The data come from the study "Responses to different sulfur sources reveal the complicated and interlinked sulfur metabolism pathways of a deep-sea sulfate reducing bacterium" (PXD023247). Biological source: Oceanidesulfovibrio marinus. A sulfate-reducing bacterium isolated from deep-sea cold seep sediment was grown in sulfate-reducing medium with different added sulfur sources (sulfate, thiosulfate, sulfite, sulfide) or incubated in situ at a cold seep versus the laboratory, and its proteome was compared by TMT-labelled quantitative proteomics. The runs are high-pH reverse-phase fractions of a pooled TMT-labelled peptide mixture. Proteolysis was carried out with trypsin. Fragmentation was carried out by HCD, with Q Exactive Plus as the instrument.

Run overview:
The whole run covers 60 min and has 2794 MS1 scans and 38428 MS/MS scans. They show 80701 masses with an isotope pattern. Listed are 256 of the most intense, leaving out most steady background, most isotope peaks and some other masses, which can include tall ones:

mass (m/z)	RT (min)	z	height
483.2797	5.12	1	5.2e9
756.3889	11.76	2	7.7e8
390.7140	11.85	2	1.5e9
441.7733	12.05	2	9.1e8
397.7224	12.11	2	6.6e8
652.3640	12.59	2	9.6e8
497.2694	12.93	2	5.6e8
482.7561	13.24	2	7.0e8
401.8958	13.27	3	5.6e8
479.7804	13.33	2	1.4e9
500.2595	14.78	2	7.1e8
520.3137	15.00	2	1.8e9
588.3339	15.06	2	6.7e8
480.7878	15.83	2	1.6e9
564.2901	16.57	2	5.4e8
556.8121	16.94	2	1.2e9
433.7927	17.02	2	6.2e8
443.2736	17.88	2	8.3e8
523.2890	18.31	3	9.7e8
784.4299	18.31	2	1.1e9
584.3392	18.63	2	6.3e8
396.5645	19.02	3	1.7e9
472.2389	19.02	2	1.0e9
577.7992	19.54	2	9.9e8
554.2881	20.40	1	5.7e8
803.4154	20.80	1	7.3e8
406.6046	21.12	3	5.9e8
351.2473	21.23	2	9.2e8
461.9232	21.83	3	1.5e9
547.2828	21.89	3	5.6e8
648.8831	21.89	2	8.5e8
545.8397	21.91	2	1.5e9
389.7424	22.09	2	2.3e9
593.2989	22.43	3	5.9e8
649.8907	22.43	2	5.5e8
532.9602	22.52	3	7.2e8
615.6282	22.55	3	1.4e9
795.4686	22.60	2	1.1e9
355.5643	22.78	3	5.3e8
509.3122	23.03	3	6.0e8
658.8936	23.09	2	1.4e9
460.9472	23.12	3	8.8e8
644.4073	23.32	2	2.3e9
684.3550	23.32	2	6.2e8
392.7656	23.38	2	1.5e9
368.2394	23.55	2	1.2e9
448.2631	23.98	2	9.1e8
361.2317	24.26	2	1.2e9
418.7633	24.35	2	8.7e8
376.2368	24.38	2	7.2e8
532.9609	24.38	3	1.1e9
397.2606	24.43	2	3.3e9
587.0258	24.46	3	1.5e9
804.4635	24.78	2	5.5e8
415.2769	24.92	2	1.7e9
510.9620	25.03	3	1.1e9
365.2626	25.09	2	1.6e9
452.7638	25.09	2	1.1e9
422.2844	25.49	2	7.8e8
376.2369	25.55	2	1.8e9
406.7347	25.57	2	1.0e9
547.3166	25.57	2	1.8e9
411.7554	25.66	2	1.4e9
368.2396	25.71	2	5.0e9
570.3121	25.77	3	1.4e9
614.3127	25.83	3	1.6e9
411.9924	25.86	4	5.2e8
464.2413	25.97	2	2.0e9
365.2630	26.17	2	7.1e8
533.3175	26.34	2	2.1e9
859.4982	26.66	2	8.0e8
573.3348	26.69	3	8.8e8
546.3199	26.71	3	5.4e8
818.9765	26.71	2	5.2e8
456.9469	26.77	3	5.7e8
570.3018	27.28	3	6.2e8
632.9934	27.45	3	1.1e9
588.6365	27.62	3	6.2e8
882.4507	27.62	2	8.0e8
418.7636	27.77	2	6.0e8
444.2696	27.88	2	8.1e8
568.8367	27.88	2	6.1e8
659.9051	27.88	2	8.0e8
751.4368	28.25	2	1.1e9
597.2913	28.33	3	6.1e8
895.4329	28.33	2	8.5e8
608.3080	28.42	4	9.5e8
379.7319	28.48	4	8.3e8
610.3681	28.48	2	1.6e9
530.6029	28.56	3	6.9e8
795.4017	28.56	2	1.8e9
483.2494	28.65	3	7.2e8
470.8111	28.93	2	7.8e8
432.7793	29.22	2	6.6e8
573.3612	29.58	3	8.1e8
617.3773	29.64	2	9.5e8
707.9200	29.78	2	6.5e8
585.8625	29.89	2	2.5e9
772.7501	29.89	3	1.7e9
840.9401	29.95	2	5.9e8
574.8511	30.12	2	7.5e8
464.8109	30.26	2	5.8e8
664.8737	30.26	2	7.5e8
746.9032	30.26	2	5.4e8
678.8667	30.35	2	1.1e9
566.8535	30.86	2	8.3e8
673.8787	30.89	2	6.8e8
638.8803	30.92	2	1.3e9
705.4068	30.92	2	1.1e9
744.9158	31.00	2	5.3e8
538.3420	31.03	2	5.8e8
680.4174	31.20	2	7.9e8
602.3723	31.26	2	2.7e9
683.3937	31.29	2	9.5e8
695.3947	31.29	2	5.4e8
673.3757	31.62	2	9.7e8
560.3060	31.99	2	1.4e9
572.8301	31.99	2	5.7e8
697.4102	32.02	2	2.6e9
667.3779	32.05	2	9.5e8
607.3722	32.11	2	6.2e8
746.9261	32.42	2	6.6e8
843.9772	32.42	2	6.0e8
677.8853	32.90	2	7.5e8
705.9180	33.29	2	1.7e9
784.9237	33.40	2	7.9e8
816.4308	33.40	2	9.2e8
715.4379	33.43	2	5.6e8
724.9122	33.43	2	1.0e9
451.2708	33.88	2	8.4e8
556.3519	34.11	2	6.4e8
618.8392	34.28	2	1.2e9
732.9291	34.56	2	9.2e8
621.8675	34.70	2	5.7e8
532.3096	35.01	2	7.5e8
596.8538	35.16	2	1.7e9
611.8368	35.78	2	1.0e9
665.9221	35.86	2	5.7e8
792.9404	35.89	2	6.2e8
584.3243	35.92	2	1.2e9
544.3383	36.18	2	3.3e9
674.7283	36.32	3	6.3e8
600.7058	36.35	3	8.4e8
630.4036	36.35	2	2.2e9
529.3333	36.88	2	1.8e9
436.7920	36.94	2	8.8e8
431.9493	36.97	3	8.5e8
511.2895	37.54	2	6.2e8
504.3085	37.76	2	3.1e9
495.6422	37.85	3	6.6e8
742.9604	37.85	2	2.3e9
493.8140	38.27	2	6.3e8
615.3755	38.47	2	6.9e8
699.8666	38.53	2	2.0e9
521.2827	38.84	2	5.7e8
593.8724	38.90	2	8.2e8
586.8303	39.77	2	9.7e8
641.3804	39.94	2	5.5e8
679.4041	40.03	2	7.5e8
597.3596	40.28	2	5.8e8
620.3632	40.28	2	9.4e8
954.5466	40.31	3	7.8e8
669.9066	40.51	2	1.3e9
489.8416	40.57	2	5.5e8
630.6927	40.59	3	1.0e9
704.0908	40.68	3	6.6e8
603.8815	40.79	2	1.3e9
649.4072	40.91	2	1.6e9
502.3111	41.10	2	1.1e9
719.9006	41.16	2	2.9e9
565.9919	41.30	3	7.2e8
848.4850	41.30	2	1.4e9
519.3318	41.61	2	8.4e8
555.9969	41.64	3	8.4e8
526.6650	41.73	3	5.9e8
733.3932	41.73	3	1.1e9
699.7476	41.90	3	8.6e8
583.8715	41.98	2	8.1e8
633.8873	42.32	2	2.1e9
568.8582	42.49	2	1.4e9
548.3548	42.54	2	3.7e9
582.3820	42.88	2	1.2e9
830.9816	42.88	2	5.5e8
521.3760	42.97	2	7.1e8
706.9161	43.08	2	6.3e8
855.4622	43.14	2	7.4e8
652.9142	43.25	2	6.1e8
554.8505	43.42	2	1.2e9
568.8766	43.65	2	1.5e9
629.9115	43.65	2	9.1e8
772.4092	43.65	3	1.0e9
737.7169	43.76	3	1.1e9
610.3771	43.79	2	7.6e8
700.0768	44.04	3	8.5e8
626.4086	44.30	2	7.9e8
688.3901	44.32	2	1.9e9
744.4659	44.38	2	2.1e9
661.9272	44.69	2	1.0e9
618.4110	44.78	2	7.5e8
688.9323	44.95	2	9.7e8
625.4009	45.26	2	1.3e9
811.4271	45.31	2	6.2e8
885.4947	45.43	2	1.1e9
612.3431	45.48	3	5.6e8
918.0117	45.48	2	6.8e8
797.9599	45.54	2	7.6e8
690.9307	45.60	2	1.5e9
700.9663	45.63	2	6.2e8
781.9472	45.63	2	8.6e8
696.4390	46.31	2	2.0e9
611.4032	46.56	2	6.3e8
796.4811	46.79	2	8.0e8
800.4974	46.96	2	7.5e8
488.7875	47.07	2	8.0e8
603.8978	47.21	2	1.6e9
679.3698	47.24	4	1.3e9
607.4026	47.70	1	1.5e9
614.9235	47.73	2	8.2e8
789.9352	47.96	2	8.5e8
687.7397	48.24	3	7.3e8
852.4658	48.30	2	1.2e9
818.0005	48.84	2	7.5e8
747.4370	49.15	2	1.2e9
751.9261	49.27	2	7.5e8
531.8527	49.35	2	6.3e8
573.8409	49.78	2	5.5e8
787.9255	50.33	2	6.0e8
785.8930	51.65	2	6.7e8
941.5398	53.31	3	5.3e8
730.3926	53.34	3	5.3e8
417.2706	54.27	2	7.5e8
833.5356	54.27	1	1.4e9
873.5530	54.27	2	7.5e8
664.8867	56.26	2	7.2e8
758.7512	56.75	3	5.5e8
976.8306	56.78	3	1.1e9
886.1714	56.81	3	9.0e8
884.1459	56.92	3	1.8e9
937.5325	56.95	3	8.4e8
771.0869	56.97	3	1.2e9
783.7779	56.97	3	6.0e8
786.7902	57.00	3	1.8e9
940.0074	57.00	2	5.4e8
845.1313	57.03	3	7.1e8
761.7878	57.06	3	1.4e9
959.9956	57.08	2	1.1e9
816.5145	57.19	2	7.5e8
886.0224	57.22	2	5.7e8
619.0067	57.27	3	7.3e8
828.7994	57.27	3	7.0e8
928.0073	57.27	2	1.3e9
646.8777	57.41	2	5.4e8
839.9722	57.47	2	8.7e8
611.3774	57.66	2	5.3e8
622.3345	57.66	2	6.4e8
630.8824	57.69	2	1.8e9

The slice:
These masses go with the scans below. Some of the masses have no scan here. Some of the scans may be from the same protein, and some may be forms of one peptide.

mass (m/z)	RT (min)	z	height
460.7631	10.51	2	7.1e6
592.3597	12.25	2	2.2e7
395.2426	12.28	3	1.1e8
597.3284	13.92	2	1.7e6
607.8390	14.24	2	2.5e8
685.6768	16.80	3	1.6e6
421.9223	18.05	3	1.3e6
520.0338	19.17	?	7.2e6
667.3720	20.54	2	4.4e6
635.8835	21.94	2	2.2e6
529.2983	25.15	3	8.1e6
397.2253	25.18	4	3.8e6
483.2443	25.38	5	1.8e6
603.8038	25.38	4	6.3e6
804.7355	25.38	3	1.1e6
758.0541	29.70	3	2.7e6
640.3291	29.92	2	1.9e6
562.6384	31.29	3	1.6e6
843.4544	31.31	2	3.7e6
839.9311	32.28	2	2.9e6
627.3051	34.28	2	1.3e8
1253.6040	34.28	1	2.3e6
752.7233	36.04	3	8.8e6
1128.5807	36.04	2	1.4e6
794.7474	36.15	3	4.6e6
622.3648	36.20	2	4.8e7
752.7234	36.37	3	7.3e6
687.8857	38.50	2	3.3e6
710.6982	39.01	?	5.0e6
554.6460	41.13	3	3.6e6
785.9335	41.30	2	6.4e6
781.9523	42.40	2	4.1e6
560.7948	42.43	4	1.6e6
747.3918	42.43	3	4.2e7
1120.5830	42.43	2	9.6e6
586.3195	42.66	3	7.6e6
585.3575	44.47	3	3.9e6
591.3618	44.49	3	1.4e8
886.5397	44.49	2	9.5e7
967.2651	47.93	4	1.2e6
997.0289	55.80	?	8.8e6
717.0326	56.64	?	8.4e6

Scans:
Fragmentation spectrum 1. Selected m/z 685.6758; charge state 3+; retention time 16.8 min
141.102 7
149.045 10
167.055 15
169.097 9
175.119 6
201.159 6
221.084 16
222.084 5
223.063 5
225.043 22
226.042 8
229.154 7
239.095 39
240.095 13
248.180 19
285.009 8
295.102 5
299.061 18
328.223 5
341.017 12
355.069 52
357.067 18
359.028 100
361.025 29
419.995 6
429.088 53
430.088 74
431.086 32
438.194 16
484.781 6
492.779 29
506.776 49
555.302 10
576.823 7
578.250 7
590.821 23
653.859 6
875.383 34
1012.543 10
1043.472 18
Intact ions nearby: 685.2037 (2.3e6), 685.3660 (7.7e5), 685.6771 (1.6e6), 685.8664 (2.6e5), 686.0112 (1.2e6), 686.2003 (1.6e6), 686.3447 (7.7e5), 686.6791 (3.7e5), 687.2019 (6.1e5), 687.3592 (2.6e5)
What each peak is: -
Best match: unidentified

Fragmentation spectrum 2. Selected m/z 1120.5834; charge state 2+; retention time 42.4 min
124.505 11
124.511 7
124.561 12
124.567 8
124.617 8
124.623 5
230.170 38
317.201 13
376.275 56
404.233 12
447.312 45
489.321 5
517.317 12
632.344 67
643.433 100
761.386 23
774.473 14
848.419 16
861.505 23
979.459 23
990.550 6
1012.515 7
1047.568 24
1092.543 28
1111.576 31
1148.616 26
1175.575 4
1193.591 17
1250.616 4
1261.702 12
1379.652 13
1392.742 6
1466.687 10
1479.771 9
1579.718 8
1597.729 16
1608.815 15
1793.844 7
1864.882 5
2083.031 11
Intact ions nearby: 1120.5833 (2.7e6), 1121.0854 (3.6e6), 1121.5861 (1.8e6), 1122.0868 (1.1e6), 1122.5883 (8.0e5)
What each peak is: y1 (376.275); y2 (447.312); y4 (643.433); y5 (774.473); y6 (861.505); y7 (990.550); y8 (1047.568); y9 (1148.616); y10 (1261.702); y11 (1392.742); y12 (1479.771); y13 (1608.815); b1 (317.201); b2 (404.233); b3 (517.317); b4 (632.344); b5 (761.386); b6 (848.419); b7 (979.459); b8 (1092.543); b9 (1193.591); b10 (1250.616); b11 (1379.652); b12 (1466.687); b13 (1597.729); b15 (1793.844); b16 (1864.882); b9-H2O (1175.575); b13-H2O (1579.718); a3 (489.321); precursor-H2O++ (1111.576); intact tag (230.170)
Best match: (tmt)-SSLDESMLTGESMPVAK(tmt) (very high, 99%)
Protein: P-type Cu(2+) transporter (DQK91_02300, A0A6P1ZLV6)

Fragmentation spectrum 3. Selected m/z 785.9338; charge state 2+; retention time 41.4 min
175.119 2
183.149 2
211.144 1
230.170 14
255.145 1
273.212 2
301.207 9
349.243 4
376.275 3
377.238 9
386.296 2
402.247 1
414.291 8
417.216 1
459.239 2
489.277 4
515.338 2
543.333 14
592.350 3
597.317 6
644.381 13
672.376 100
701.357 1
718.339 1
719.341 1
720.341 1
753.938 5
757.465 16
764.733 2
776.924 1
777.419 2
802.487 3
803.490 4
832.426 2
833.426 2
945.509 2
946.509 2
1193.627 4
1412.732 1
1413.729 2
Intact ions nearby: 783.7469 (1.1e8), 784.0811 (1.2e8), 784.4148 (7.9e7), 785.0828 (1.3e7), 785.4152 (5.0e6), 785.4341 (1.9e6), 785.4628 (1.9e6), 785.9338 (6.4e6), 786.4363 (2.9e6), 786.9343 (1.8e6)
What each peak is: y1 (175.119); b2 (459.239); y2-NH3 (255.145); precursor-H2O++ (776.924); precursor-NH3++ (777.419); intact tag (230.170)
Best match: (tmt)-NDLGGTWAAALPR (low, 60%); (tmt)-FPPNLAPDISNR via the M+1 peak (very low, 10%)
Different peptides fit this precursor.
Protein: Dolichyl-diphosphooligosaccharide--protein glycosyltransferase (DQK91_07610, A0A6P1ZKD3), if the peptide is right

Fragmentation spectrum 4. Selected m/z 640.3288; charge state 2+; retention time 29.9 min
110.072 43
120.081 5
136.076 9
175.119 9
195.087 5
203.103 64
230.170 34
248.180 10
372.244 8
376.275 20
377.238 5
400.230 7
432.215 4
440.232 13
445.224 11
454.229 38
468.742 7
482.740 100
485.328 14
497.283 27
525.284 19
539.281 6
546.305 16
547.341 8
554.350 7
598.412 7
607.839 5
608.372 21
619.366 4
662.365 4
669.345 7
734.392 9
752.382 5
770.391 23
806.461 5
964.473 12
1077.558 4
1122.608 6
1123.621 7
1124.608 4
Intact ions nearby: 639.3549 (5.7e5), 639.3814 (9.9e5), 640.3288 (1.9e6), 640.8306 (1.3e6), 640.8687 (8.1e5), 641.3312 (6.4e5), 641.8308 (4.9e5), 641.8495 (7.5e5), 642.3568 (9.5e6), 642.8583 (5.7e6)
What each peak is: y2 (203.103); b3 (669.345); b4 (770.391); b5++ (454.229); b6 (964.473); b6++ (482.740); b7 (1077.558); b7++ (539.281); b4-H2O (752.382); b5-H2O++ (445.224); int(HG) (195.087); H immonium (110.072); F immonium (120.081); Y immonium (136.076); intact tag (230.170)
Best match: (tmt)-EFYTHGIPS (high, 85%)
Protein: P-type Cu(2+) transporter (DQK91_02300, A0A6P1ZLV6)

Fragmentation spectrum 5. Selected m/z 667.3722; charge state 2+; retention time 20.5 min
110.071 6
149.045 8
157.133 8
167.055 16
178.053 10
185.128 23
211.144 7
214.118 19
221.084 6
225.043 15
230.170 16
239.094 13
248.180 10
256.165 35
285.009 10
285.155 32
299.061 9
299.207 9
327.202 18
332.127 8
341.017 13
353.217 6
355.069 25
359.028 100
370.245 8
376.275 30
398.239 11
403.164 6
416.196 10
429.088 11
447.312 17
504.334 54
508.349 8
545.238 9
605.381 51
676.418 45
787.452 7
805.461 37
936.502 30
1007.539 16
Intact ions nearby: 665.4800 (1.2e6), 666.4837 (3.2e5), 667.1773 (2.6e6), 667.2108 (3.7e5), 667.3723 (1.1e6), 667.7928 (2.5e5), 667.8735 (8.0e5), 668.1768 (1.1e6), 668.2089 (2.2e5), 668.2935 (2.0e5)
What each peak is: y1 (376.275); y2 (447.312); y3 (504.334); y4 (605.381); y5 (676.418); y6 (805.461); y7 (936.502); y8 (1007.539); b2 (185.128); b3 (256.165); b4 (327.202); b5 (398.239); y6-H2O (787.452); a2 (157.133); a4 (299.207); a5 (370.245); int(AAA) (214.118); int(AAAA) (285.155); int(AME) (332.127); int(AAME) (403.164); intact tag (230.170)
Best match: IAAAAMEATGAK(tmt) (very high, 99%)
Protein: HIT family protein (DQK91_03775, A0A6P1ZLZ5)

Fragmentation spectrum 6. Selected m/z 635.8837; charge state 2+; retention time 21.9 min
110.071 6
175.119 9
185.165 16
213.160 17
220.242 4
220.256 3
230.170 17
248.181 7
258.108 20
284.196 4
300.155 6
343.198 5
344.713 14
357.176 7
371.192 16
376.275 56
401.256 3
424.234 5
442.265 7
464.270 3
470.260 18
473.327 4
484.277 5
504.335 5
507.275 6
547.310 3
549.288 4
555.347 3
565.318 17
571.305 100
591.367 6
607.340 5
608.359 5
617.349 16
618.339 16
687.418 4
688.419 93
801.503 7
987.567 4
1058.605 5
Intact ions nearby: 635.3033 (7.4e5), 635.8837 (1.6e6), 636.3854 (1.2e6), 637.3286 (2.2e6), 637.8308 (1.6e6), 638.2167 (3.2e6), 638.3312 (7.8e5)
What each peak is: y1 (376.275); y2 (504.335); y3 (591.367); y4 (688.419); y5 (801.503); y5++ (401.256); y7 (987.567); y8 (1058.605); b2 (213.160); b3 (284.196); b5 (470.260); a2 (185.165); a5 (442.265); int(AGE) (258.108); int(GEI) (300.155); int(VAGE) (357.176); int(AGEI) (371.192); intact tag (230.170)
Best match: IVAGEIPSQK(tmt) (very high, 99%)
Protein: HIT family protein (DQK91_03775, A0A6P1ZLZ5)

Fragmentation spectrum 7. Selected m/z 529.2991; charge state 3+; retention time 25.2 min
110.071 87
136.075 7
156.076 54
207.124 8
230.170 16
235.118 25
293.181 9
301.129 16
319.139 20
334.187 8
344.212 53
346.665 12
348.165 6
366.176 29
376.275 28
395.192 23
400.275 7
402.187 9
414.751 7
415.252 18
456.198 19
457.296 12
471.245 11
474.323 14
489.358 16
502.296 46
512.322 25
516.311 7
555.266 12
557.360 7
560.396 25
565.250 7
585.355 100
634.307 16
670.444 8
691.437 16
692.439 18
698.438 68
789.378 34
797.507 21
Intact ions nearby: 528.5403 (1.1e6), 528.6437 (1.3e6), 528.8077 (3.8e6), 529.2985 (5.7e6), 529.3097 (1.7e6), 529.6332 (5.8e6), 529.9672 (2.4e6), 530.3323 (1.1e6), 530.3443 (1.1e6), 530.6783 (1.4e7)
What each peak is: y1 (156.076); y2 (319.139); y3 (456.198); y4 (555.266); y5++ (346.665); y6 (789.378); y6++ (395.192); b2 (400.275); b3 (457.296); b4 (585.355); b5 (698.438); b6 (797.507); b8++ (516.311); y2-H2O (301.129); a4 (557.360); a5 (670.444); int(PH-CO) (207.124); int(PH) (235.118); int(VPH) (334.187); int(PHVH) (471.245); int(PHVHY) (634.307); H immonium (110.071); Y immonium (136.075); intact tag (230.170)
Best match: (tmt)-VAGQLVPHVHYH (very high, 99%)
Protein: HIT family protein (DQK91_03775, A0A6P1ZLZ5)

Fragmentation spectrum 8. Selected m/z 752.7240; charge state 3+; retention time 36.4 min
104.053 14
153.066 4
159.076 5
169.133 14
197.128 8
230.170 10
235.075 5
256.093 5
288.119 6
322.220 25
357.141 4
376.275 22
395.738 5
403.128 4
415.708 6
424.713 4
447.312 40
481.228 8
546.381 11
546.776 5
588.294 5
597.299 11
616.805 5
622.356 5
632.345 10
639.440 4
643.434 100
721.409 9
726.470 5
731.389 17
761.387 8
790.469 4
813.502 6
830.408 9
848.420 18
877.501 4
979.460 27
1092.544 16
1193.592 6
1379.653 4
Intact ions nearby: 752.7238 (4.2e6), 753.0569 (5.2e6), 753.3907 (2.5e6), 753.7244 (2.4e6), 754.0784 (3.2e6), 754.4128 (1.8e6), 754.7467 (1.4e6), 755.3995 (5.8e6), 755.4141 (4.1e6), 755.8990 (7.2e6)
Relative to scan 2, this peptide measures about 16.00 Da heavier. The peaks in common include that scan's b6, b7, b8, b9, b11, y1, y2 and y4. Moved by the same mass: scan 2's y5 to 790.469, y6 to 877.501.
What each peak is: y1 (376.275); y2 (447.312); y3 (546.381); y4 (643.434); y4++ (322.220); y5 (790.469); y5++ (395.738); y6 (877.501); b4 (632.345); b5 (761.387); b6 (848.420); b7 (979.460); b8 (1092.544); b9 (1193.592); b11 (1379.653); y5-CH4SO (726.470); y6-CH4SO (813.502); b6-H2O (830.408); precursor-CH4SO+++ (731.389); int(TG) (159.076); int(PV-CO) (169.133); int(PV) (197.128); int(SM(ox)) (235.075); int(TGE) (288.119); M immonium (104.053); intact tag (230.170)
Best match: (tmt)-SSLDESMLTGESM(ox)PVAK(tmt) (very high, 99%)
Protein: P-type Cu(2+) transporter (DQK91_02300, A0A6P1ZLV6)

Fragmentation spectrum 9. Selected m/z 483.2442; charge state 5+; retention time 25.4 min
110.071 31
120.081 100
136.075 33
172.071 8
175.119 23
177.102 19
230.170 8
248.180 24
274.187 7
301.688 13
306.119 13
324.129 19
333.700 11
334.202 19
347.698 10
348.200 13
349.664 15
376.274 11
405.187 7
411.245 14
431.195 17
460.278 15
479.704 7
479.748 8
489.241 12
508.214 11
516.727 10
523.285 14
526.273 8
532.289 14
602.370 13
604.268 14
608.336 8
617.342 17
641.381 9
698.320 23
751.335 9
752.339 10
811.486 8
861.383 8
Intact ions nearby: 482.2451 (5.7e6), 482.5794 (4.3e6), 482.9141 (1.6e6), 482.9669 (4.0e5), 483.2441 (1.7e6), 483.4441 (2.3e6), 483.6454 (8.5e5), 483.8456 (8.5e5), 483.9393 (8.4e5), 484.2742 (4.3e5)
What each peak is: y1 (175.119); y2 (274.187); y3 (411.245); y4 (526.273); y6 (698.320); y6++ (349.664); y7 (861.383); y7++ (431.195); y9++ (516.727); b9++ (532.289); b11++ (617.342); y8-NH3++ (479.704); y9-NH3++ (508.214); b9-H2O++ (523.285); b11-H2O++ (608.336); int(GN) (172.071); H immonium (110.071); F immonium (120.081); Y immonium (136.075); intact tag (230.170)
Best match: (tmt)-EGHVAVSPGLGFGNYGDDHVR (very high, 99%)
Protein: Aminotransferase (DQK91_00465, A0A6P1ZKY0)

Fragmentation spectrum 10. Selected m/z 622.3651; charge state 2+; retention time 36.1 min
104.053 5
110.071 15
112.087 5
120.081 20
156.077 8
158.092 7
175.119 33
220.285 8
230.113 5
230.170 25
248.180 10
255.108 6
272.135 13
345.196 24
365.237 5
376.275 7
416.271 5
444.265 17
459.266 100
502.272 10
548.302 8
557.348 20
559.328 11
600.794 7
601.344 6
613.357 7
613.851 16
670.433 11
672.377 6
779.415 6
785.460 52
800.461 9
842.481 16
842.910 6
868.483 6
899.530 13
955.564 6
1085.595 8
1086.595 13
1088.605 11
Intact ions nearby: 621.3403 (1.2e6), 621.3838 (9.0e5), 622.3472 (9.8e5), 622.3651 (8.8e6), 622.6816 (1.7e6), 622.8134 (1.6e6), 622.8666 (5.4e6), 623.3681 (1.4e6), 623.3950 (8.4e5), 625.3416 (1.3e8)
What each peak is: y1 (175.119); y4 (459.266); y7 (800.461); y8 (899.530); b1 (345.196); b2 (444.265); b3 (557.348); b4 (670.433); b5 (785.460); b6 (842.481); b7 (955.564); y1-NH3 (158.092); y2-NH3 (272.135); a2 (416.271); precursor-H2O++ (613.357); precursor-NH3++ (613.851); R-NH3 immonium (112.087); intact tag (230.170)
Best match: (tmt)-DVLIDGLNR (very high, 99%)
Protein: Aminotransferase (DQK91_00465, A0A6P1ZKY0)

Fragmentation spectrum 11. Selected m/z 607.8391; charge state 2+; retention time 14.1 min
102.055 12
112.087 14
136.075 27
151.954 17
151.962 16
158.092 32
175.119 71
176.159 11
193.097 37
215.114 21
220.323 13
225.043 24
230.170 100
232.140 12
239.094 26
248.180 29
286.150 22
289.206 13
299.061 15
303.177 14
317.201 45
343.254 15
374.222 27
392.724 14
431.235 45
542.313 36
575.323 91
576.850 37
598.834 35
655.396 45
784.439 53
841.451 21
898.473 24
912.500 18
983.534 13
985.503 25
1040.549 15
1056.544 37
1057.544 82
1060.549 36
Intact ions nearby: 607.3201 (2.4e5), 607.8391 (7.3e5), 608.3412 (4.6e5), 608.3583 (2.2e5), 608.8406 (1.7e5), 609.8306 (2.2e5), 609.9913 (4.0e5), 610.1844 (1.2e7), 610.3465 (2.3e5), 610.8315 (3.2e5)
What each peak is: y1 (175.119); y2 (232.140); y3 (303.177); y4 (431.235); y8 (841.451); y9 (898.473); b1 (317.201); b2 (374.222); b4 (542.313); b5 (655.396); b6 (784.439); b7 (912.500); b8 (983.534); b9 (1040.549); y1-NH3 (158.092); y2-NH3 (215.114); y3-NH3 (286.150); a1 (289.206); precursor-H2O++ (598.834); E immonium (102.055); R-NH3 immonium (112.087); intact tag (230.170)
Best match: (tmt)-SGPALEQAGR (very high, 99%)
Protein: P-type Cu(2+) transporter (DQK91_02300, A0A6P1ZLV6)

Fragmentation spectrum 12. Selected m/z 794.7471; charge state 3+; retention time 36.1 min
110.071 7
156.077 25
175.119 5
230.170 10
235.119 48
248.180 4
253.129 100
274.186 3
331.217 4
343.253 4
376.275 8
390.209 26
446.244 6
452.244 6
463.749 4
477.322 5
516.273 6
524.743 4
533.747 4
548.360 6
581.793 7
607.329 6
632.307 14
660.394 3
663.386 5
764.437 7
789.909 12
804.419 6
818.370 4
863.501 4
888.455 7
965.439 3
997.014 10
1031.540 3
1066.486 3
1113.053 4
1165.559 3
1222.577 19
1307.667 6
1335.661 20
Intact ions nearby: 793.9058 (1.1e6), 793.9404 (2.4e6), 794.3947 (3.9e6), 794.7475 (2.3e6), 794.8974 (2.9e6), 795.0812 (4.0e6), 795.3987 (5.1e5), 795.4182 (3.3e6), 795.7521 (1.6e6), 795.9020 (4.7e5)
What each peak is: y1 (175.119); y4 (390.209); y8 (804.419); y18++ (888.455); b1 (331.217); b3 (607.329); b5++ (463.749); b13++ (789.909); b17++ (997.014); intact tag (230.170)
Best match: (tmt)-TFEYRPGAGVVGDVSIDGGTR (high, 90%)
Protein: P-type Cu(2+) transporter (DQK91_02300, A0A6P1ZLV6)

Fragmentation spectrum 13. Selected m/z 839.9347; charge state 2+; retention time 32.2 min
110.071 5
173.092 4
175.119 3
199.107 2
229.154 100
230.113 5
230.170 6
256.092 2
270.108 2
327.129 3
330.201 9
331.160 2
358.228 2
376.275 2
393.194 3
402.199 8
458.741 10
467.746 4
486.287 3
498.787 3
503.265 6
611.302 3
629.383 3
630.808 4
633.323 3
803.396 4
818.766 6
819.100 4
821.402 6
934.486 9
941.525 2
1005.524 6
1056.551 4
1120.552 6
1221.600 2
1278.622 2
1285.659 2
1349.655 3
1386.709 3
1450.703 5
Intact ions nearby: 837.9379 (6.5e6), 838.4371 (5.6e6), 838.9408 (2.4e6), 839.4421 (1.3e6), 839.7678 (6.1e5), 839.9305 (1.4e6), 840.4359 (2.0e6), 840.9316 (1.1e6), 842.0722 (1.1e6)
What each peak is: y2 (229.154); y3 (330.201); b1 (358.228); b2 (486.287); b3 (633.323); b5 (821.402); b6 (934.486); b7 (1005.524); b8 (1120.552); b9 (1221.600); b10 (1278.622); b11 (1349.655); b12 (1450.703); b5-H2O (803.396); b7-CH4SO (941.525); b8-CH4SO (1056.551); b11-CH4SO (1285.659); b12-CH4SO (1386.709); int(AT) (173.092); int(TP) (199.107); int(TGA) (230.113); int(TGAT) (331.160); intact tag (230.170)
Best match: (tmt)-QQM(ox)STLADTGATPL (very high, 99%)
Protein: P-type Cu(2+) transporter (DQK91_02300, A0A6P1ZLV6)

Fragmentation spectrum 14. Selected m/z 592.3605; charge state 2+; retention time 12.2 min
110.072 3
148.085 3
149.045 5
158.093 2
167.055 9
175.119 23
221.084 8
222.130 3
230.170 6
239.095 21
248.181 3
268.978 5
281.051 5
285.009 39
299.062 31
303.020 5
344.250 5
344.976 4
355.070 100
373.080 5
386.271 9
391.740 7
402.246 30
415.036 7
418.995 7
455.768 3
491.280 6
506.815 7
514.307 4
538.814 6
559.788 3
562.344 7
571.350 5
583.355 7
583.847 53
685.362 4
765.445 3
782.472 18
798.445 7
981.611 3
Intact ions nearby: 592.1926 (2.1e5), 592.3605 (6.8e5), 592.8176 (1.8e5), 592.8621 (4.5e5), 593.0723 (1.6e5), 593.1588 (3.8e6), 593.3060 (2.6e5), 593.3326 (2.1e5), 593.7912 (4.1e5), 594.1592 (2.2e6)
What each peak is: y1 (175.119); y3 (402.246); y6 (685.362); y7 (798.445); b1 (386.271); b5 (782.472); b5++ (391.740); b6++ (455.768); y1-NH3 (158.093); b5-NH3 (765.445); precursor-H2O++ (583.355); precursor-NH3++ (583.847); intact tag (230.170)
Best match: (tmt)-RIPADQVR (very high, 98%)
Protein: P-type Cu(2+) transporter (DQK91_02300, A0A6P1ZLV6)

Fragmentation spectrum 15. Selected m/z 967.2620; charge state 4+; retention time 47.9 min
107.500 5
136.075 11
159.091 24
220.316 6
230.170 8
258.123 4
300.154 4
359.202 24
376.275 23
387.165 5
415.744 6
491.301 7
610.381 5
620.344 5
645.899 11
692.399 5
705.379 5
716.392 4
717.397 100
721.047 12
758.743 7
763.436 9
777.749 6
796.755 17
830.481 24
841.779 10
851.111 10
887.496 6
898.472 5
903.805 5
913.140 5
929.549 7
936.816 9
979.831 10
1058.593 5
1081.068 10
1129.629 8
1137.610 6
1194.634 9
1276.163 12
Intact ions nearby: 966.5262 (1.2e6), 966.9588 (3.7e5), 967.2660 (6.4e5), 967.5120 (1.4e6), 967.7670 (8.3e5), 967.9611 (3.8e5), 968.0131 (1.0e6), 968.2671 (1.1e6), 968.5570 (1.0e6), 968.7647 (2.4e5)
What each peak is: y1 (376.275); y2 (491.301); y3 (620.344); y4 (717.397); y4++ (359.202); y5 (830.481); y5++ (415.744); y6 (929.549); y7 (1058.593); y8 (1129.629); b7++ (610.381); b8++ (645.899); b13++ (887.496); b18++ (1081.068); b18+++ (721.047); b19++ (1137.610); b19+++ (758.743); b20+++ (777.749); b21++ (1194.634); b21+++ (796.755); b22++ (1276.163); b22+++ (851.111); b23+++ (913.140); b24+++ (936.816); b25+++ (979.831); int(WA) (258.123); int(GEL) (300.154); int(WAE) (387.165); Y immonium (136.075); W immonium (159.091); intact tag (230.170)
Best match: (tmt)-K(tmt)LGIPDHAPDEAAGSGGELGGYWAEVLPEDK(tmt) (very high, 99%)
Protein: P-type Cu(2+) transporter (DQK91_02300, A0A6P1ZLV6)

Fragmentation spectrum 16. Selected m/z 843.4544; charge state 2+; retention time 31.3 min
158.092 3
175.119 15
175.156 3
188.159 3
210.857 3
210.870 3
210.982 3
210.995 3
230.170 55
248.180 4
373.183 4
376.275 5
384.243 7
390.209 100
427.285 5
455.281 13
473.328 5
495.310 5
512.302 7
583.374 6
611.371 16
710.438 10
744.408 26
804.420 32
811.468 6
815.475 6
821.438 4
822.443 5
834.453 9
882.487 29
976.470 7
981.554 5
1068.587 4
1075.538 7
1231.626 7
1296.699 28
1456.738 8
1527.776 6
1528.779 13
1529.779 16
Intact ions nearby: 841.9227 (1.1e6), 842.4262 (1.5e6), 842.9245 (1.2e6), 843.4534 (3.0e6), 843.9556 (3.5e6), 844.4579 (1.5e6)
Relative to scan 12, this peptide measures about 696.33 Da lighter. The peaks in common include scan 12's y1, y4 and y8.
What each peak is: y1 (175.119); y4 (390.209); y8 (804.420); y10 (976.470); y11 (1075.538); y13 (1231.626); b2 (384.243); b3 (455.281); b4 (512.302); b5 (611.371); b6 (710.438); b8 (882.487); b9 (981.554); b10 (1068.587); b12 (1296.699); y1-NH3 (158.092); y4-NH3 (373.183); a3 (427.285); a5 (583.374); precursor-H2O++ (834.453); intact tag (230.170)
Best match: (tmt)-PGAGVVGDVSIDGGTR (very high, 99%)
Protein: P-type Cu(2+) transporter (DQK91_02300, A0A6P1ZLV6)

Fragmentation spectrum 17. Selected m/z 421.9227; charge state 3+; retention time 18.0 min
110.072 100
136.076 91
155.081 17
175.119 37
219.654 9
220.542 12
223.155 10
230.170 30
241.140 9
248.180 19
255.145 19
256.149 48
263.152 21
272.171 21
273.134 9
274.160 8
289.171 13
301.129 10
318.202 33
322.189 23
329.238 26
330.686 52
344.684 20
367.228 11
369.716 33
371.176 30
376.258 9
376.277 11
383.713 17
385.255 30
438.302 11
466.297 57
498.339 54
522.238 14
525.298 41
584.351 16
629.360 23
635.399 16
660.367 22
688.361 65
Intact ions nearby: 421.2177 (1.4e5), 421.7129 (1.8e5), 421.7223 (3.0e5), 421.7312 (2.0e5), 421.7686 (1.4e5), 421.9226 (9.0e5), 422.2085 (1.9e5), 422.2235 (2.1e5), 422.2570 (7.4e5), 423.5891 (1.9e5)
What each peak is: y1 (175.119); y2 (272.171); y3 (385.255); y4 (498.339); y5 (635.399); y5++ (318.202); b1 (329.238); b2 (466.297); b3 (629.360); b4++ (383.713); y2-NH3 (255.145); a2 (438.302); int(HY-CO) (273.134); int(HY) (301.129); H immonium (110.072); Y immonium (136.076); intact tag (230.170)
Best match: (tmt)-VHYHIIPR (very high, 99%)
Protein: HIT family protein (DQK91_03775, A0A6P1ZLZ5)

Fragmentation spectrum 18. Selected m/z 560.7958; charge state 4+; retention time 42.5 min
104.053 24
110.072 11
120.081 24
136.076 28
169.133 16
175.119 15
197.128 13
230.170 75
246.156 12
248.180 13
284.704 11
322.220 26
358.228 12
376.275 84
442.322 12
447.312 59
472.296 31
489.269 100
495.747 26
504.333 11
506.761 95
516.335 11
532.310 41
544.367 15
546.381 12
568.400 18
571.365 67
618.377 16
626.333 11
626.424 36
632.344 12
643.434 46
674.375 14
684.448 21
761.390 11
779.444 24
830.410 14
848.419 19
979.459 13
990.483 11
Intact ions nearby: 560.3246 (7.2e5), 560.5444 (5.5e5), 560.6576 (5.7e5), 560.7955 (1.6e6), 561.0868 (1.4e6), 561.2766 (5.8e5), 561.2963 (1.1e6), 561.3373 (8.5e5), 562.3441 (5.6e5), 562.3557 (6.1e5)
Same neutral mass as scan 2, at another charge and at about the same time. Recurring here: scan 2's b4, b5, b6, b7, y1, y2 and y4.
What each peak is: y1 (376.275); y2 (447.312); y3 (546.381); y4 (643.434); y4++ (322.220); b4 (632.344); b5 (761.390); b6 (848.419); b7 (979.459); b6-H2O (830.410); M immonium (104.053); intact tag (230.170)
Best match: (tmt)-SSLDESMLTGESMPVAK(tmt) (very high, 99%)
Protein: P-type Cu(2+) transporter (DQK91_02300, A0A6P1ZLV6)

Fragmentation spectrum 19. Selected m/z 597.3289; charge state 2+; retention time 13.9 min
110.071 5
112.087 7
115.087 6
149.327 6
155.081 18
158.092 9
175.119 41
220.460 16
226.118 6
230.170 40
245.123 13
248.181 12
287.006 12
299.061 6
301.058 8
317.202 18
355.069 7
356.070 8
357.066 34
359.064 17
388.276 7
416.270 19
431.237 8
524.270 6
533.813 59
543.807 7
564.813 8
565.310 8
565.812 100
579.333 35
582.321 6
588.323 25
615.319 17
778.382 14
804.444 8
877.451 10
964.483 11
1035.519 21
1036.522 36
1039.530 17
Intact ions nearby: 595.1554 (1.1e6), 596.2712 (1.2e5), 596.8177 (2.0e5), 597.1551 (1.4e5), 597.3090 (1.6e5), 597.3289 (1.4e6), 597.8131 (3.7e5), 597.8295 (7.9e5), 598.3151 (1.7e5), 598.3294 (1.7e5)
What each peak is: y1 (175.119); y6 (615.319); y7 (778.382); y8 (877.451); b1 (317.202); b2 (416.270); b3 (579.333); b5 (804.444); y1-NH3 (158.092); y2-NH3 (245.123); a2 (388.276); precursor-H2O++ (588.323); R-NH3 immonium (112.087); intact tag (230.170)
Best match: (tmt)-SVYPQGASR (very high, 99%)
Protein: Dolichyl-diphosphooligosaccharide--protein glycosyltransferase (DQK91_07610, A0A6P1ZKD3)

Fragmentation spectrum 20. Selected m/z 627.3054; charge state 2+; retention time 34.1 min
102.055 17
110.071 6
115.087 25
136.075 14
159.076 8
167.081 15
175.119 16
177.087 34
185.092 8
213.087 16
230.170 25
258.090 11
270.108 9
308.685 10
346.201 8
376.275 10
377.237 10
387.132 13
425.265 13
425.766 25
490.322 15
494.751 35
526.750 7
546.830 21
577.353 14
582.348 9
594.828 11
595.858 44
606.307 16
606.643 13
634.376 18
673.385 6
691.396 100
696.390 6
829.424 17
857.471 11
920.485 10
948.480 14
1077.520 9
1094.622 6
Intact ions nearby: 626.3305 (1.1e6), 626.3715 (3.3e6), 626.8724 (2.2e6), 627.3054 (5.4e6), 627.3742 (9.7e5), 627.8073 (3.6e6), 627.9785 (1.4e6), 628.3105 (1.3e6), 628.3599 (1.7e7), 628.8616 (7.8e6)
What each peak is: y2 (177.087); b1 (377.237); b2 (490.322); b3 (577.353); b4 (634.376); b5 (691.396); b7 (948.480); b8 (1077.520); y2-H2O (159.076); b5-H2O (673.385); a7 (920.485); int(PC(cam)E) (387.132); E immonium (102.055); intact tag (230.170)
Best match: (tmt)-FLSGGPC(cam)ETG (very high, 99%)
Protein: Aminotransferase (DQK91_00465, A0A6P1ZKY0)

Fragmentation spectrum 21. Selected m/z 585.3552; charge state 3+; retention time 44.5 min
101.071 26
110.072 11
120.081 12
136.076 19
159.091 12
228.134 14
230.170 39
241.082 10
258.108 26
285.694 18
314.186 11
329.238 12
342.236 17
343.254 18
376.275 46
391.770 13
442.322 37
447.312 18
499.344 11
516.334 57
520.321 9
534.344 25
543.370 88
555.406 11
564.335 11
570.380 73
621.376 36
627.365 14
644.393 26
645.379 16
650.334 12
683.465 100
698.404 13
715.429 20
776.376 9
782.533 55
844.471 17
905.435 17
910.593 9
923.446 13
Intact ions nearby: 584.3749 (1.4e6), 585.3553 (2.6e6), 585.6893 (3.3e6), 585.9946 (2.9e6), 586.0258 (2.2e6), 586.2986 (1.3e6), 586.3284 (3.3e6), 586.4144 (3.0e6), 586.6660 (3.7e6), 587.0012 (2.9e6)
What each peak is: y1 (376.275); y3 (516.334); y4 (644.393); y5 (715.429); y6 (844.471); b1 (343.254); b2 (442.322); b3 (570.380); b4 (683.465); b5 (782.533); b6 (910.593); y4-NH3 (627.365); y4-NH3++ (314.186); y5-NH3 (698.404); int(VQ) (228.134); int(QE) (258.108); Q immonium (101.071); intact tag (230.170)
Best match: (tmt)-IVQLVQEAQGT(-h2o)K(tmt) (high, 85%)
Protein: P-type Cu(2+) transporter (DQK91_02300, A0A6P1ZLV6)

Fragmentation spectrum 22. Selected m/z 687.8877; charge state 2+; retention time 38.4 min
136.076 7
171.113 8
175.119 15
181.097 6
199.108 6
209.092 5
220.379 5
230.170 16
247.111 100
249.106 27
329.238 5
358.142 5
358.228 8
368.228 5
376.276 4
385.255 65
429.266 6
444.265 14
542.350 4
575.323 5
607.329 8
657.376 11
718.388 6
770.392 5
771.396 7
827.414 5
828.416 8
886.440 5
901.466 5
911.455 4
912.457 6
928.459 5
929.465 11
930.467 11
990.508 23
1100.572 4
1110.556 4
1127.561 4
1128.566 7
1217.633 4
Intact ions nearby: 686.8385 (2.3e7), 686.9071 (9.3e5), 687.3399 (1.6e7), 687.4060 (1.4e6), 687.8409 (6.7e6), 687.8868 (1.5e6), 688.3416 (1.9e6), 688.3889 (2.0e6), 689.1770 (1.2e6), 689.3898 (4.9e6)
What each peak is: y1 (175.119); y3 (385.255); y6 (718.388); b1 (358.228); b2 (429.266); b3 (542.350); b4 (657.376); b7 (990.508); y3-NH3 (368.228); y8-NH3 (929.465); intact tag (230.170); y8-NH3 iso1 (930.467)
Best match: (tmt)-QAIDFADPIR (high, 90%)
Protein: DNA ligase (ATP) (E8L03_18425, A0ABX6NJE2)

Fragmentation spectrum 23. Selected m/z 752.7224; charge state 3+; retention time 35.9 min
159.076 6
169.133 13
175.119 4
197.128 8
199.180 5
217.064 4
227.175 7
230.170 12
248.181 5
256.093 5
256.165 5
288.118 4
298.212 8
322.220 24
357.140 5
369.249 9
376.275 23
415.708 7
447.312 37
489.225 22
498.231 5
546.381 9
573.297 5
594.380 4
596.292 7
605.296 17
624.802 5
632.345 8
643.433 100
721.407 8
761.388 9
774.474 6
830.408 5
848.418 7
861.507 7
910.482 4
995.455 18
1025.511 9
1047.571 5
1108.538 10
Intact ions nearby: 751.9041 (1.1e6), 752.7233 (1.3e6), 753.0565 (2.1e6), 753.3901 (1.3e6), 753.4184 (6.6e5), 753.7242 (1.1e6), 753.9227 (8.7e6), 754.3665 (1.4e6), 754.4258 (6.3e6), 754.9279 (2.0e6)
The same precursor as scan 8. A modification may sit on another residue here, which would move the fragments between the two sites. Shared peaks include scan 8's b4, b5, b6, y1, y2, y3, y4 and y4++.
What each peak is: y1 (376.275); y2 (447.312); y3 (546.381); y4 (643.433); y4++ (322.220); y5 (774.474); y6 (861.507); y8 (1047.571); b4 (632.345); b5 (761.388); b6 (848.418); b7 (995.455); b8 (1108.538); b6-H2O (830.408); int(TG) (159.076); int(PV-CO) (169.133); int(PV) (197.128); int(TGE) (288.118); intact tag (230.170)
Best match: (tmt)-SSLDESM(ox)LTGESMPVAK(tmt) (very high, 99%)
Protein: P-type Cu(2+) transporter (DQK91_02300, A0A6P1ZLV6)

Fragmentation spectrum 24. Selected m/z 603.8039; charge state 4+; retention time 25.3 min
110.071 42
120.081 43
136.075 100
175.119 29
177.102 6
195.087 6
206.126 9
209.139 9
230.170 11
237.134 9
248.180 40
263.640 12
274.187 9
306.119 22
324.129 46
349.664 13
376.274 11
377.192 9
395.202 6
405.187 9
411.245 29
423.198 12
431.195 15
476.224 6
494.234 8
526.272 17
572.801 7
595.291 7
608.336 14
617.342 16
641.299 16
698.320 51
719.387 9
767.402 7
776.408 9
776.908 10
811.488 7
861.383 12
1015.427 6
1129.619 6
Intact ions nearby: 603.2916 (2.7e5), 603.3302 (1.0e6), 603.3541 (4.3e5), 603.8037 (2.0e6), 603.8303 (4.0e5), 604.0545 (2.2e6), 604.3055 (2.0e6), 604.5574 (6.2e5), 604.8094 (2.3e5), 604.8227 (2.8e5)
Same neutral mass as scan 9, in a different charge state and at about the same time. The peaks in common include scan 9's y1, y2, y3, y4, y6, y6++, y7 and y7++.
What each peak is: y1 (175.119); y2 (274.187); y3 (411.245); y3++ (206.126); y4 (526.272); y4++ (263.640); y5 (641.299); y6 (698.320); y6++ (349.664); y7 (861.383); y7++ (431.195); b11++ (617.342); b13++ (719.387); b14++ (776.408); y9-NH3 (1015.427); b11-H2O++ (608.336); b14-H2O++ (767.402); int(GH) (195.087); int(HV-CO) (209.139); int(HV) (237.134); H immonium (110.071); F immonium (120.081); Y immonium (136.075); intact tag (230.170); b14++ iso1 (776.908)
Best match: (tmt)-EGHVAVSPGLGFGNYGDDHVR (high, 90%)
Protein: Aminotransferase (DQK91_00465, A0A6P1ZKY0)

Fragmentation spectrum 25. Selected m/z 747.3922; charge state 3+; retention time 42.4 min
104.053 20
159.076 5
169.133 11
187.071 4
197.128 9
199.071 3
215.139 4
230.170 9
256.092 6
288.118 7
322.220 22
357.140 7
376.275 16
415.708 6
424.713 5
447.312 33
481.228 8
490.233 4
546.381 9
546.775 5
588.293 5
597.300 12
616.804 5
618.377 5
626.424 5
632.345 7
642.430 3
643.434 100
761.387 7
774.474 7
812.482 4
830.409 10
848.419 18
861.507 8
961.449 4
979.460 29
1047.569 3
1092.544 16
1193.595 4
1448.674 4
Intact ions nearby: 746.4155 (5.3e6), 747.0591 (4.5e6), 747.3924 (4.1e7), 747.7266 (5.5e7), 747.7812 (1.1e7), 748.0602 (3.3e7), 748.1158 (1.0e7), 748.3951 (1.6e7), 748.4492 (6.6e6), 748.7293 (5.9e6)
The same neutral mass as scan 18, in a different charge state and at about the same time. The peaks in common include that scan's b5, b6, b7, y1, y2, y3, y4 and y4++.
What each peak is: y1 (376.275); y2 (447.312); y3 (546.381); y4 (643.434); y4++ (322.220); y5 (774.474); y6 (861.507); y8 (1047.569); b4 (632.345); b5 (761.387); b6 (848.419); b7 (979.460); b8 (1092.544); b9 (1193.595); b6-H2O (830.409); b7-H2O (961.449); b12-H2O (1448.674); int(TG) (159.076); int(PV-CO) (169.133); int(GE) (187.071); int(PV) (197.128); int(LT) (215.139); int(TGE) (288.118); M immonium (104.053); intact tag (230.170)
Best match: (tmt)-SSLDESMLTGESMPVAK(tmt) (very high, 99%)
Protein: P-type Cu(2+) transporter (DQK91_02300, A0A6P1ZLV6)

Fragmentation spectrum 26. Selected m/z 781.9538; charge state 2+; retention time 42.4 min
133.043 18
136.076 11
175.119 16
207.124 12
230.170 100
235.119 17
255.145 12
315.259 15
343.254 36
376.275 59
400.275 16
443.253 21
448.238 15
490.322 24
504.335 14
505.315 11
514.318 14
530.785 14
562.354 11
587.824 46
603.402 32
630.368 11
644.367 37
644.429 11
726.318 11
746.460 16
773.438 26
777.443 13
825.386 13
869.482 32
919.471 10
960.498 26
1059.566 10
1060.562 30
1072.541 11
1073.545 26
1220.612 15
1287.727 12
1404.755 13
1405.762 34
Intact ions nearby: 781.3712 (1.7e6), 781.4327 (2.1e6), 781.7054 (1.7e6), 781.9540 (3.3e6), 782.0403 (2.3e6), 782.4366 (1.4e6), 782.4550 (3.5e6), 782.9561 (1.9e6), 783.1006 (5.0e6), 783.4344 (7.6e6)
What each peak is: y1 (376.275); y3 (504.335); b1 (343.254); b9 (1059.566); y7-NH3 (919.471); y9-H2O (1060.562); y9-H2O++ (530.785); b7-H2O (869.482); a1 (315.259); precursor-NH3++ (773.438); intact tag (230.170)
Best match: (tmt)-IAAAAMEATGAK(tmt) (high, 90%)
Protein: HIT family protein (DQK91_03775, A0A6P1ZLZ5)

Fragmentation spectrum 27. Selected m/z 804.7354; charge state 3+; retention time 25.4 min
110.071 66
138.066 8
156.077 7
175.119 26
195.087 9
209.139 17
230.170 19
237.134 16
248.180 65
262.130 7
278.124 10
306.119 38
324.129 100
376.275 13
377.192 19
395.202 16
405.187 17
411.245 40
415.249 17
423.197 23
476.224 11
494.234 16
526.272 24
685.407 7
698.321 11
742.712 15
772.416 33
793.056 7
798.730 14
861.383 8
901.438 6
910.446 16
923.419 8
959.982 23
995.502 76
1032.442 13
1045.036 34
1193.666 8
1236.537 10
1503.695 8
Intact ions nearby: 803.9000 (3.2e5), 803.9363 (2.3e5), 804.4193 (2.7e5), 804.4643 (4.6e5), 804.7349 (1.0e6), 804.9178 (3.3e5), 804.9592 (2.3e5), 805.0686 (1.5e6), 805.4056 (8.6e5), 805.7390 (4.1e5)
The same neutral mass as scan 9, at another charge and at about the same time. The peaks in common include that scan's y1, y3, y4, y6 and y7.
What each peak is: y1 (175.119); y3 (411.245); y4 (526.272); y6 (698.321); y7 (861.383); y9 (1032.442); y11 (1236.537); y14 (1503.695); precursor-H2O+++ (798.730); H immonium (110.071); intact tag (230.170)
Best match: (tmt)-EGHVAVSPGLGFGNYGDDHVR (high, 90%)
Protein: Aminotransferase (DQK91_00465, A0A6P1ZKY0)

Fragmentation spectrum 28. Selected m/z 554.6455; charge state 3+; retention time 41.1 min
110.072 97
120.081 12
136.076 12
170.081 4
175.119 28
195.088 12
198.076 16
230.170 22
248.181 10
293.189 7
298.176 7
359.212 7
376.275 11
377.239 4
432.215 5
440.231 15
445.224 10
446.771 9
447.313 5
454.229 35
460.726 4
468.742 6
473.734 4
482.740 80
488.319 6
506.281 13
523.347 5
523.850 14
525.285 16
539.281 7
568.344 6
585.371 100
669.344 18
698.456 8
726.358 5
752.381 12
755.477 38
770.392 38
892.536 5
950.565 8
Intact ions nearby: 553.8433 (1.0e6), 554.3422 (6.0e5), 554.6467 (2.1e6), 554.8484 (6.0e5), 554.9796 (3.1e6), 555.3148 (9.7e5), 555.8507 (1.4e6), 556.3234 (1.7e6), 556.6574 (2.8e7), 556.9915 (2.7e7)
Against scan 4, the neutral mass is about 382.27 Da heavier. Recurring here: that scan's b3, b4, b5++, b6++ and b7++. Shifted by that mass: that scan's y2 to 585.371 (y5 here).
What each peak is: y1 (175.119); y4 (488.319); y5 (585.371); y5++ (293.189); y6 (698.456); y7 (755.477); y8 (892.536); y8++ (446.771); b1 (359.212); b2 (506.281); b3 (669.344); b4 (770.392); b5++ (454.229); b6++ (482.740); b7++ (539.281); y5-NH3 (568.344); b4-H2O (752.381); b5-H2O++ (445.224); b6-H2O++ (473.734); int(HG) (195.088); int(IPS) (298.176); H immonium (110.072); F immonium (120.081); Y immonium (136.076); intact tag (230.170)
Best match: (tmt)-EFYTHGIPSLLR (very high, 99%)
Protein: P-type Cu(2+) transporter (DQK91_02300, A0A6P1ZLV6)

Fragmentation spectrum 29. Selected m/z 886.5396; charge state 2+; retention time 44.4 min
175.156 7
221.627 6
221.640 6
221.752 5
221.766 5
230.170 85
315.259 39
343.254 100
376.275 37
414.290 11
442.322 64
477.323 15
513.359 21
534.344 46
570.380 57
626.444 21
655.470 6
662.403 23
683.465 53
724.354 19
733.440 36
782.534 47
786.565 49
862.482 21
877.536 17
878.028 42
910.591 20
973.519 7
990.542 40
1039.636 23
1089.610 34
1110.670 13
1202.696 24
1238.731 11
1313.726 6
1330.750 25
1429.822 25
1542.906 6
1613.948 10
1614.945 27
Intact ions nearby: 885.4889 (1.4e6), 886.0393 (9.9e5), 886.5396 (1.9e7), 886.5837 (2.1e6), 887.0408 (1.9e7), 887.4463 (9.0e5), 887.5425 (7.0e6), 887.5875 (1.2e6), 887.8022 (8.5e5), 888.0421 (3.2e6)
Against scan 21, this peptide measures about 18.02 Da heavier. The peaks in common include scan 21's b1, b2, b3, b4, b5, b6 and y1. Moved by the same mass: scan 21's y3 to 534.344, y4 to 662.403, y5 to 733.440, y6 to 862.482.
What each peak is: y1 (376.275); y2 (477.323); y3 (534.344); y4 (662.403); y5 (733.440); y6 (862.482); y7 (990.542); y8 (1089.610); y9 (1202.696); y10 (1330.750); y11 (1429.822); b1 (343.254); b2 (442.322); b3 (570.380); b4 (683.465); b5 (782.534); b6 (910.591); b7 (1039.636); b8 (1110.670); b9 (1238.731); y7-NH3 (973.519); y10-NH3 (1313.726); a1 (315.259); a4 (655.470); precursor-H2O++ (877.536); precursor-NH3++ (878.028); intact tag (230.170)
Best match: (tmt)-IVQLVQEAQGTK(tmt) (very high, 99%)
Protein: P-type Cu(2+) transporter (DQK91_02300, A0A6P1ZLV6)

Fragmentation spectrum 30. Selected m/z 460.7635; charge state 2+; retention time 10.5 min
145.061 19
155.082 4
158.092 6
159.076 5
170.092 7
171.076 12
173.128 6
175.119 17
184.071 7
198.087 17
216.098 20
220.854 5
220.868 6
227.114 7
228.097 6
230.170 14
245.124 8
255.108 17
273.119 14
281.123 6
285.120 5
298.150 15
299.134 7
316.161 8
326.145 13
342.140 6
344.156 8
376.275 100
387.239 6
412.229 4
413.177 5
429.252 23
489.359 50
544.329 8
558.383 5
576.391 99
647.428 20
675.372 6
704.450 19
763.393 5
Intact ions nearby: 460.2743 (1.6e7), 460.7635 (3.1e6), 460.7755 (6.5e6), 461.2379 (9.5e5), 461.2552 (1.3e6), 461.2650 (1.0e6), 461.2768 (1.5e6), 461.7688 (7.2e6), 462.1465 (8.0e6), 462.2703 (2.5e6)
What each peak is: y1 (175.119); b4 (544.329); b5 (675.372); y1-NH3 (158.092); intact tag (230.170)
Best match: (tmt)-TAAAMAR (high, 90%)
Protein: P-type Cu(2+) transporter (DQK91_02300, A0A6P1ZLV6)

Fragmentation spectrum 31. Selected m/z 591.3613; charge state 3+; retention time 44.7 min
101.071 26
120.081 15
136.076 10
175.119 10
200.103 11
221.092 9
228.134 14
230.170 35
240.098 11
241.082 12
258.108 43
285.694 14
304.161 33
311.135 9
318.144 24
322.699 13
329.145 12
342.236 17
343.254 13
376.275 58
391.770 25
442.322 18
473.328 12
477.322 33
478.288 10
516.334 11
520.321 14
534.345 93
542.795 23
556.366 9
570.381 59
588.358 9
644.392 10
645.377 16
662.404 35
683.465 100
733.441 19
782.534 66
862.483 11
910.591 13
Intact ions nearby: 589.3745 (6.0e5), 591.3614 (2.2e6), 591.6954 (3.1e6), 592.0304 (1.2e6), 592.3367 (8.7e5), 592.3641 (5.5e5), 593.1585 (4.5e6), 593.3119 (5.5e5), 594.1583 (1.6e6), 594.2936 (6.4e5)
Same neutral mass as scan 29, at another charge and at about the same time. Shared peaks include scan 29's b5, b6, y1, y2, y3, y4, y5 and y6.
What each peak is: y1 (376.275); y2 (477.322); y3 (534.345); y4 (662.404); y5 (733.441); y6 (862.483); b1 (343.254); b2 (442.322); b3 (570.381); b4 (683.465); b5 (782.534); b6 (910.591); y3-H2O (516.334); y4-H2O (644.392); y4-NH3 (645.377); y4-H2O++ (322.699); int(AQ) (200.103); int(VQ) (228.134); int(QE-H2O) (240.098); int(QE) (258.108); int(QEA-H2O) (311.135); int(QEA) (329.145); Q immonium (101.071); intact tag (230.170)
Best match: (tmt)-IVQLVQEAQGTK(tmt) (very high, 99%)
Protein: P-type Cu(2+) transporter (DQK91_02300, A0A6P1ZLV6)

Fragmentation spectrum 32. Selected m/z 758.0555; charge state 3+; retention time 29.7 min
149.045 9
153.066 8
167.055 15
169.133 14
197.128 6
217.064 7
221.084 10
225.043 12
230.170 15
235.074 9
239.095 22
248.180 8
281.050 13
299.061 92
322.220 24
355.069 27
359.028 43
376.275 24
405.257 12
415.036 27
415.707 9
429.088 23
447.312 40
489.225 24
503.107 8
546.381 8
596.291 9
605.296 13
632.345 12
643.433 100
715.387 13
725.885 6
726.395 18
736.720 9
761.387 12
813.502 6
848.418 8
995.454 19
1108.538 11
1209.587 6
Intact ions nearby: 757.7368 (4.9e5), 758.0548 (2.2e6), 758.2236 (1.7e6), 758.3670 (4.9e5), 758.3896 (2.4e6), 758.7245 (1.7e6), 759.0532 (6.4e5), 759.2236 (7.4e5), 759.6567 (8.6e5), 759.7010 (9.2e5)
Against scan 8, the neutral mass is about 15.99 Da heavier. The peaks in common include scan 8's b4, b5, b6, y1, y2, y3, y4 and y4++. Shifted by that mass: scan 8's b7 to 995.454, b8 to 1108.538, b9 to 1209.587.
What each peak is: y1 (376.275); y2 (447.312); y3 (546.381); y4 (643.433); y4++ (322.220); b4 (632.345); b5 (761.387); b6 (848.418); b7 (995.454); b8 (1108.538); b9 (1209.587); y6-CH4SO (813.502); precursor-CH4SO+++ (736.720); intact tag (230.170)
Best match: (tmt)-SSLDESM(ox)LTGESM(ox)PVAK(tmt) (very high, 99%)
Protein: P-type Cu(2+) transporter (DQK91_02300, A0A6P1ZLV6)

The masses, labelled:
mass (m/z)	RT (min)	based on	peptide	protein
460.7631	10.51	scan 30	(tmt)-TAAAMAR	P-type Cu(2+) transporter (A0A6P1ZLV6)
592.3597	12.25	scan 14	(tmt)-RIPADQVR	P-type Cu(2+) transporter (A0A6P1ZLV6)
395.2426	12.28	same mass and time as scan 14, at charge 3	(tmt)-RIPADQVR	P-type Cu(2+) transporter (A0A6P1ZLV6)
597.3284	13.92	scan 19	(tmt)-SVYPQGASR	Dolichyl-diphosphooligosaccharide--protein glycosyltransferase (A0A6P1ZKD3)
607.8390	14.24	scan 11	(tmt)-SGPALEQAGR	P-type Cu(2+) transporter (A0A6P1ZLV6)
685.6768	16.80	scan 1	unknown	-
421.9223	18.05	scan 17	(tmt)-VHYHIIPR	HIT family protein (A0A6P1ZLZ5)
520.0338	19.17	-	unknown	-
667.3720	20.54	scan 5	IAAAAMEATGAK(tmt)	HIT family protein (A0A6P1ZLZ5)
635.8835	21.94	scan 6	IVAGEIPSQK(tmt)	HIT family protein (A0A6P1ZLZ5)
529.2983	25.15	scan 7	(tmt)-VAGQLVPHVHYH	HIT family protein (A0A6P1ZLZ5)
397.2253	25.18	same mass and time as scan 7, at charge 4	(tmt)-VAGQLVPHVHYH	HIT family protein (A0A6P1ZLZ5)
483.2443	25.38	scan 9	(tmt)-EGHVAVSPGLGFGNYGDDHVR	Aminotransferase (A0A6P1ZKY0)
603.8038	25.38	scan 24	(tmt)-EGHVAVSPGLGFGNYGDDHVR	Aminotransferase (A0A6P1ZKY0)
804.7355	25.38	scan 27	(tmt)-EGHVAVSPGLGFGNYGDDHVR	Aminotransferase (A0A6P1ZKY0)
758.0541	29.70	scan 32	(tmt)-SSLDESM(ox)LTGESM(ox)PVAK(tmt)	P-type Cu(2+) transporter (A0A6P1ZLV6)
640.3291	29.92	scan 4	(tmt)-EFYTHGIPS	P-type Cu(2+) transporter (A0A6P1ZLV6)
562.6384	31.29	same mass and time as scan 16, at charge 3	(tmt)-PGAGVVGDVSIDGGTR	P-type Cu(2+) transporter (A0A6P1ZLV6)
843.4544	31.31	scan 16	(tmt)-PGAGVVGDVSIDGGTR	P-type Cu(2+) transporter (A0A6P1ZLV6)
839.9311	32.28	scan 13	(tmt)-QQM(ox)STLADTGATPL	P-type Cu(2+) transporter (A0A6P1ZLV6)
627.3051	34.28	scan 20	(tmt)-FLSGGPC(cam)ETG	Aminotransferase (A0A6P1ZKY0)
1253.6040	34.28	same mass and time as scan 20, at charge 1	(tmt)-FLSGGPC(cam)ETG	Aminotransferase (A0A6P1ZKY0)
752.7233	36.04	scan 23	(tmt)-SSLDESM(ox)LTGESMPVAK(tmt)	P-type Cu(2+) transporter (A0A6P1ZLV6)
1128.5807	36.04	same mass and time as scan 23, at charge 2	(tmt)-SSLDESM(ox)LTGESMPVAK(tmt)	P-type Cu(2+) transporter (A0A6P1ZLV6)
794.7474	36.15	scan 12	(tmt)-TFEYRPGAGVVGDVSIDGGTR	P-type Cu(2+) transporter (A0A6P1ZLV6)
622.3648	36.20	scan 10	(tmt)-DVLIDGLNR	Aminotransferase (A0A6P1ZKY0)
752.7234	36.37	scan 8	(tmt)-SSLDESMLTGESM(ox)PVAK(tmt)	P-type Cu(2+) transporter (A0A6P1ZLV6)
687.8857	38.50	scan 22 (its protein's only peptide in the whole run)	(tmt)-QAIDFADPIR	DNA ligase (ATP) (A0ABX6NJE2) (rests on one peptide)
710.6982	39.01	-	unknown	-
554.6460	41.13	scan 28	(tmt)-EFYTHGIPSLLR	P-type Cu(2+) transporter (A0A6P1ZLV6)
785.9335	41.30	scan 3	(tmt)-NDLGGTWAAALPR (uncertain)	Dolichyl-diphosphooligosaccharide--protein glycosyltransferase (A0A6P1ZKD3), if the peptide is right
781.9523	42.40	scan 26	(tmt)-IAAAAMEATGAK(tmt)	HIT family protein (A0A6P1ZLZ5)
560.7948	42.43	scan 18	(tmt)-SSLDESMLTGESMPVAK(tmt)	P-type Cu(2+) transporter (A0A6P1ZLV6)
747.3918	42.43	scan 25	(tmt)-SSLDESMLTGESMPVAK(tmt)	P-type Cu(2+) transporter (A0A6P1ZLV6)
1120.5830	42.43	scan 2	(tmt)-SSLDESMLTGESMPVAK(tmt)	P-type Cu(2+) transporter (A0A6P1ZLV6)
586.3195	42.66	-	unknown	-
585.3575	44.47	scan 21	(tmt)-IVQLVQEAQGT(-h2o)K(tmt)	P-type Cu(2+) transporter (A0A6P1ZLV6)
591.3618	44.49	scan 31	(tmt)-IVQLVQEAQGTK(tmt)	P-type Cu(2+) transporter (A0A6P1ZLV6)
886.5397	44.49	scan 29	(tmt)-IVQLVQEAQGTK(tmt)	P-type Cu(2+) transporter (A0A6P1ZLV6)
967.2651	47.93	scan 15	(tmt)-K(tmt)LGIPDHAPDEAAGSGGELGGYWAEVLPEDK(tmt)	P-type Cu(2+) transporter (A0A6P1ZLV6)
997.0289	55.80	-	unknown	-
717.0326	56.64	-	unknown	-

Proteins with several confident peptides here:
- Scans 2, 4, 8, 11, 12, 13, 14, 15, 16, 18, 21, 23, 25, 28, 29, 30, 31 and 32: 11 peptides of P-type Cu(2+) transporter (DQK91_02300, A0A6P1ZLV6). These scans cover residues 234-245, 348-355, 379-395, 428-439, 518-527, 595-615, 646-659 and 705-742 of its 877 residues.
- Scans 5, 6, 7, 17 and 26: 4 peptides of HIT family protein (DQK91_03775, A0A6P1ZLZ5). These scans cover residues 12-21, 71-82 and 93-108 of its 141 residues.
- Scans 9, 10, 20, 24 and 27: 3 peptides of Aminotransferase (DQK91_00465, A0A6P1ZKY0). These scans cover residues 304-312, 349-369 and 389-398 of its 398 residues.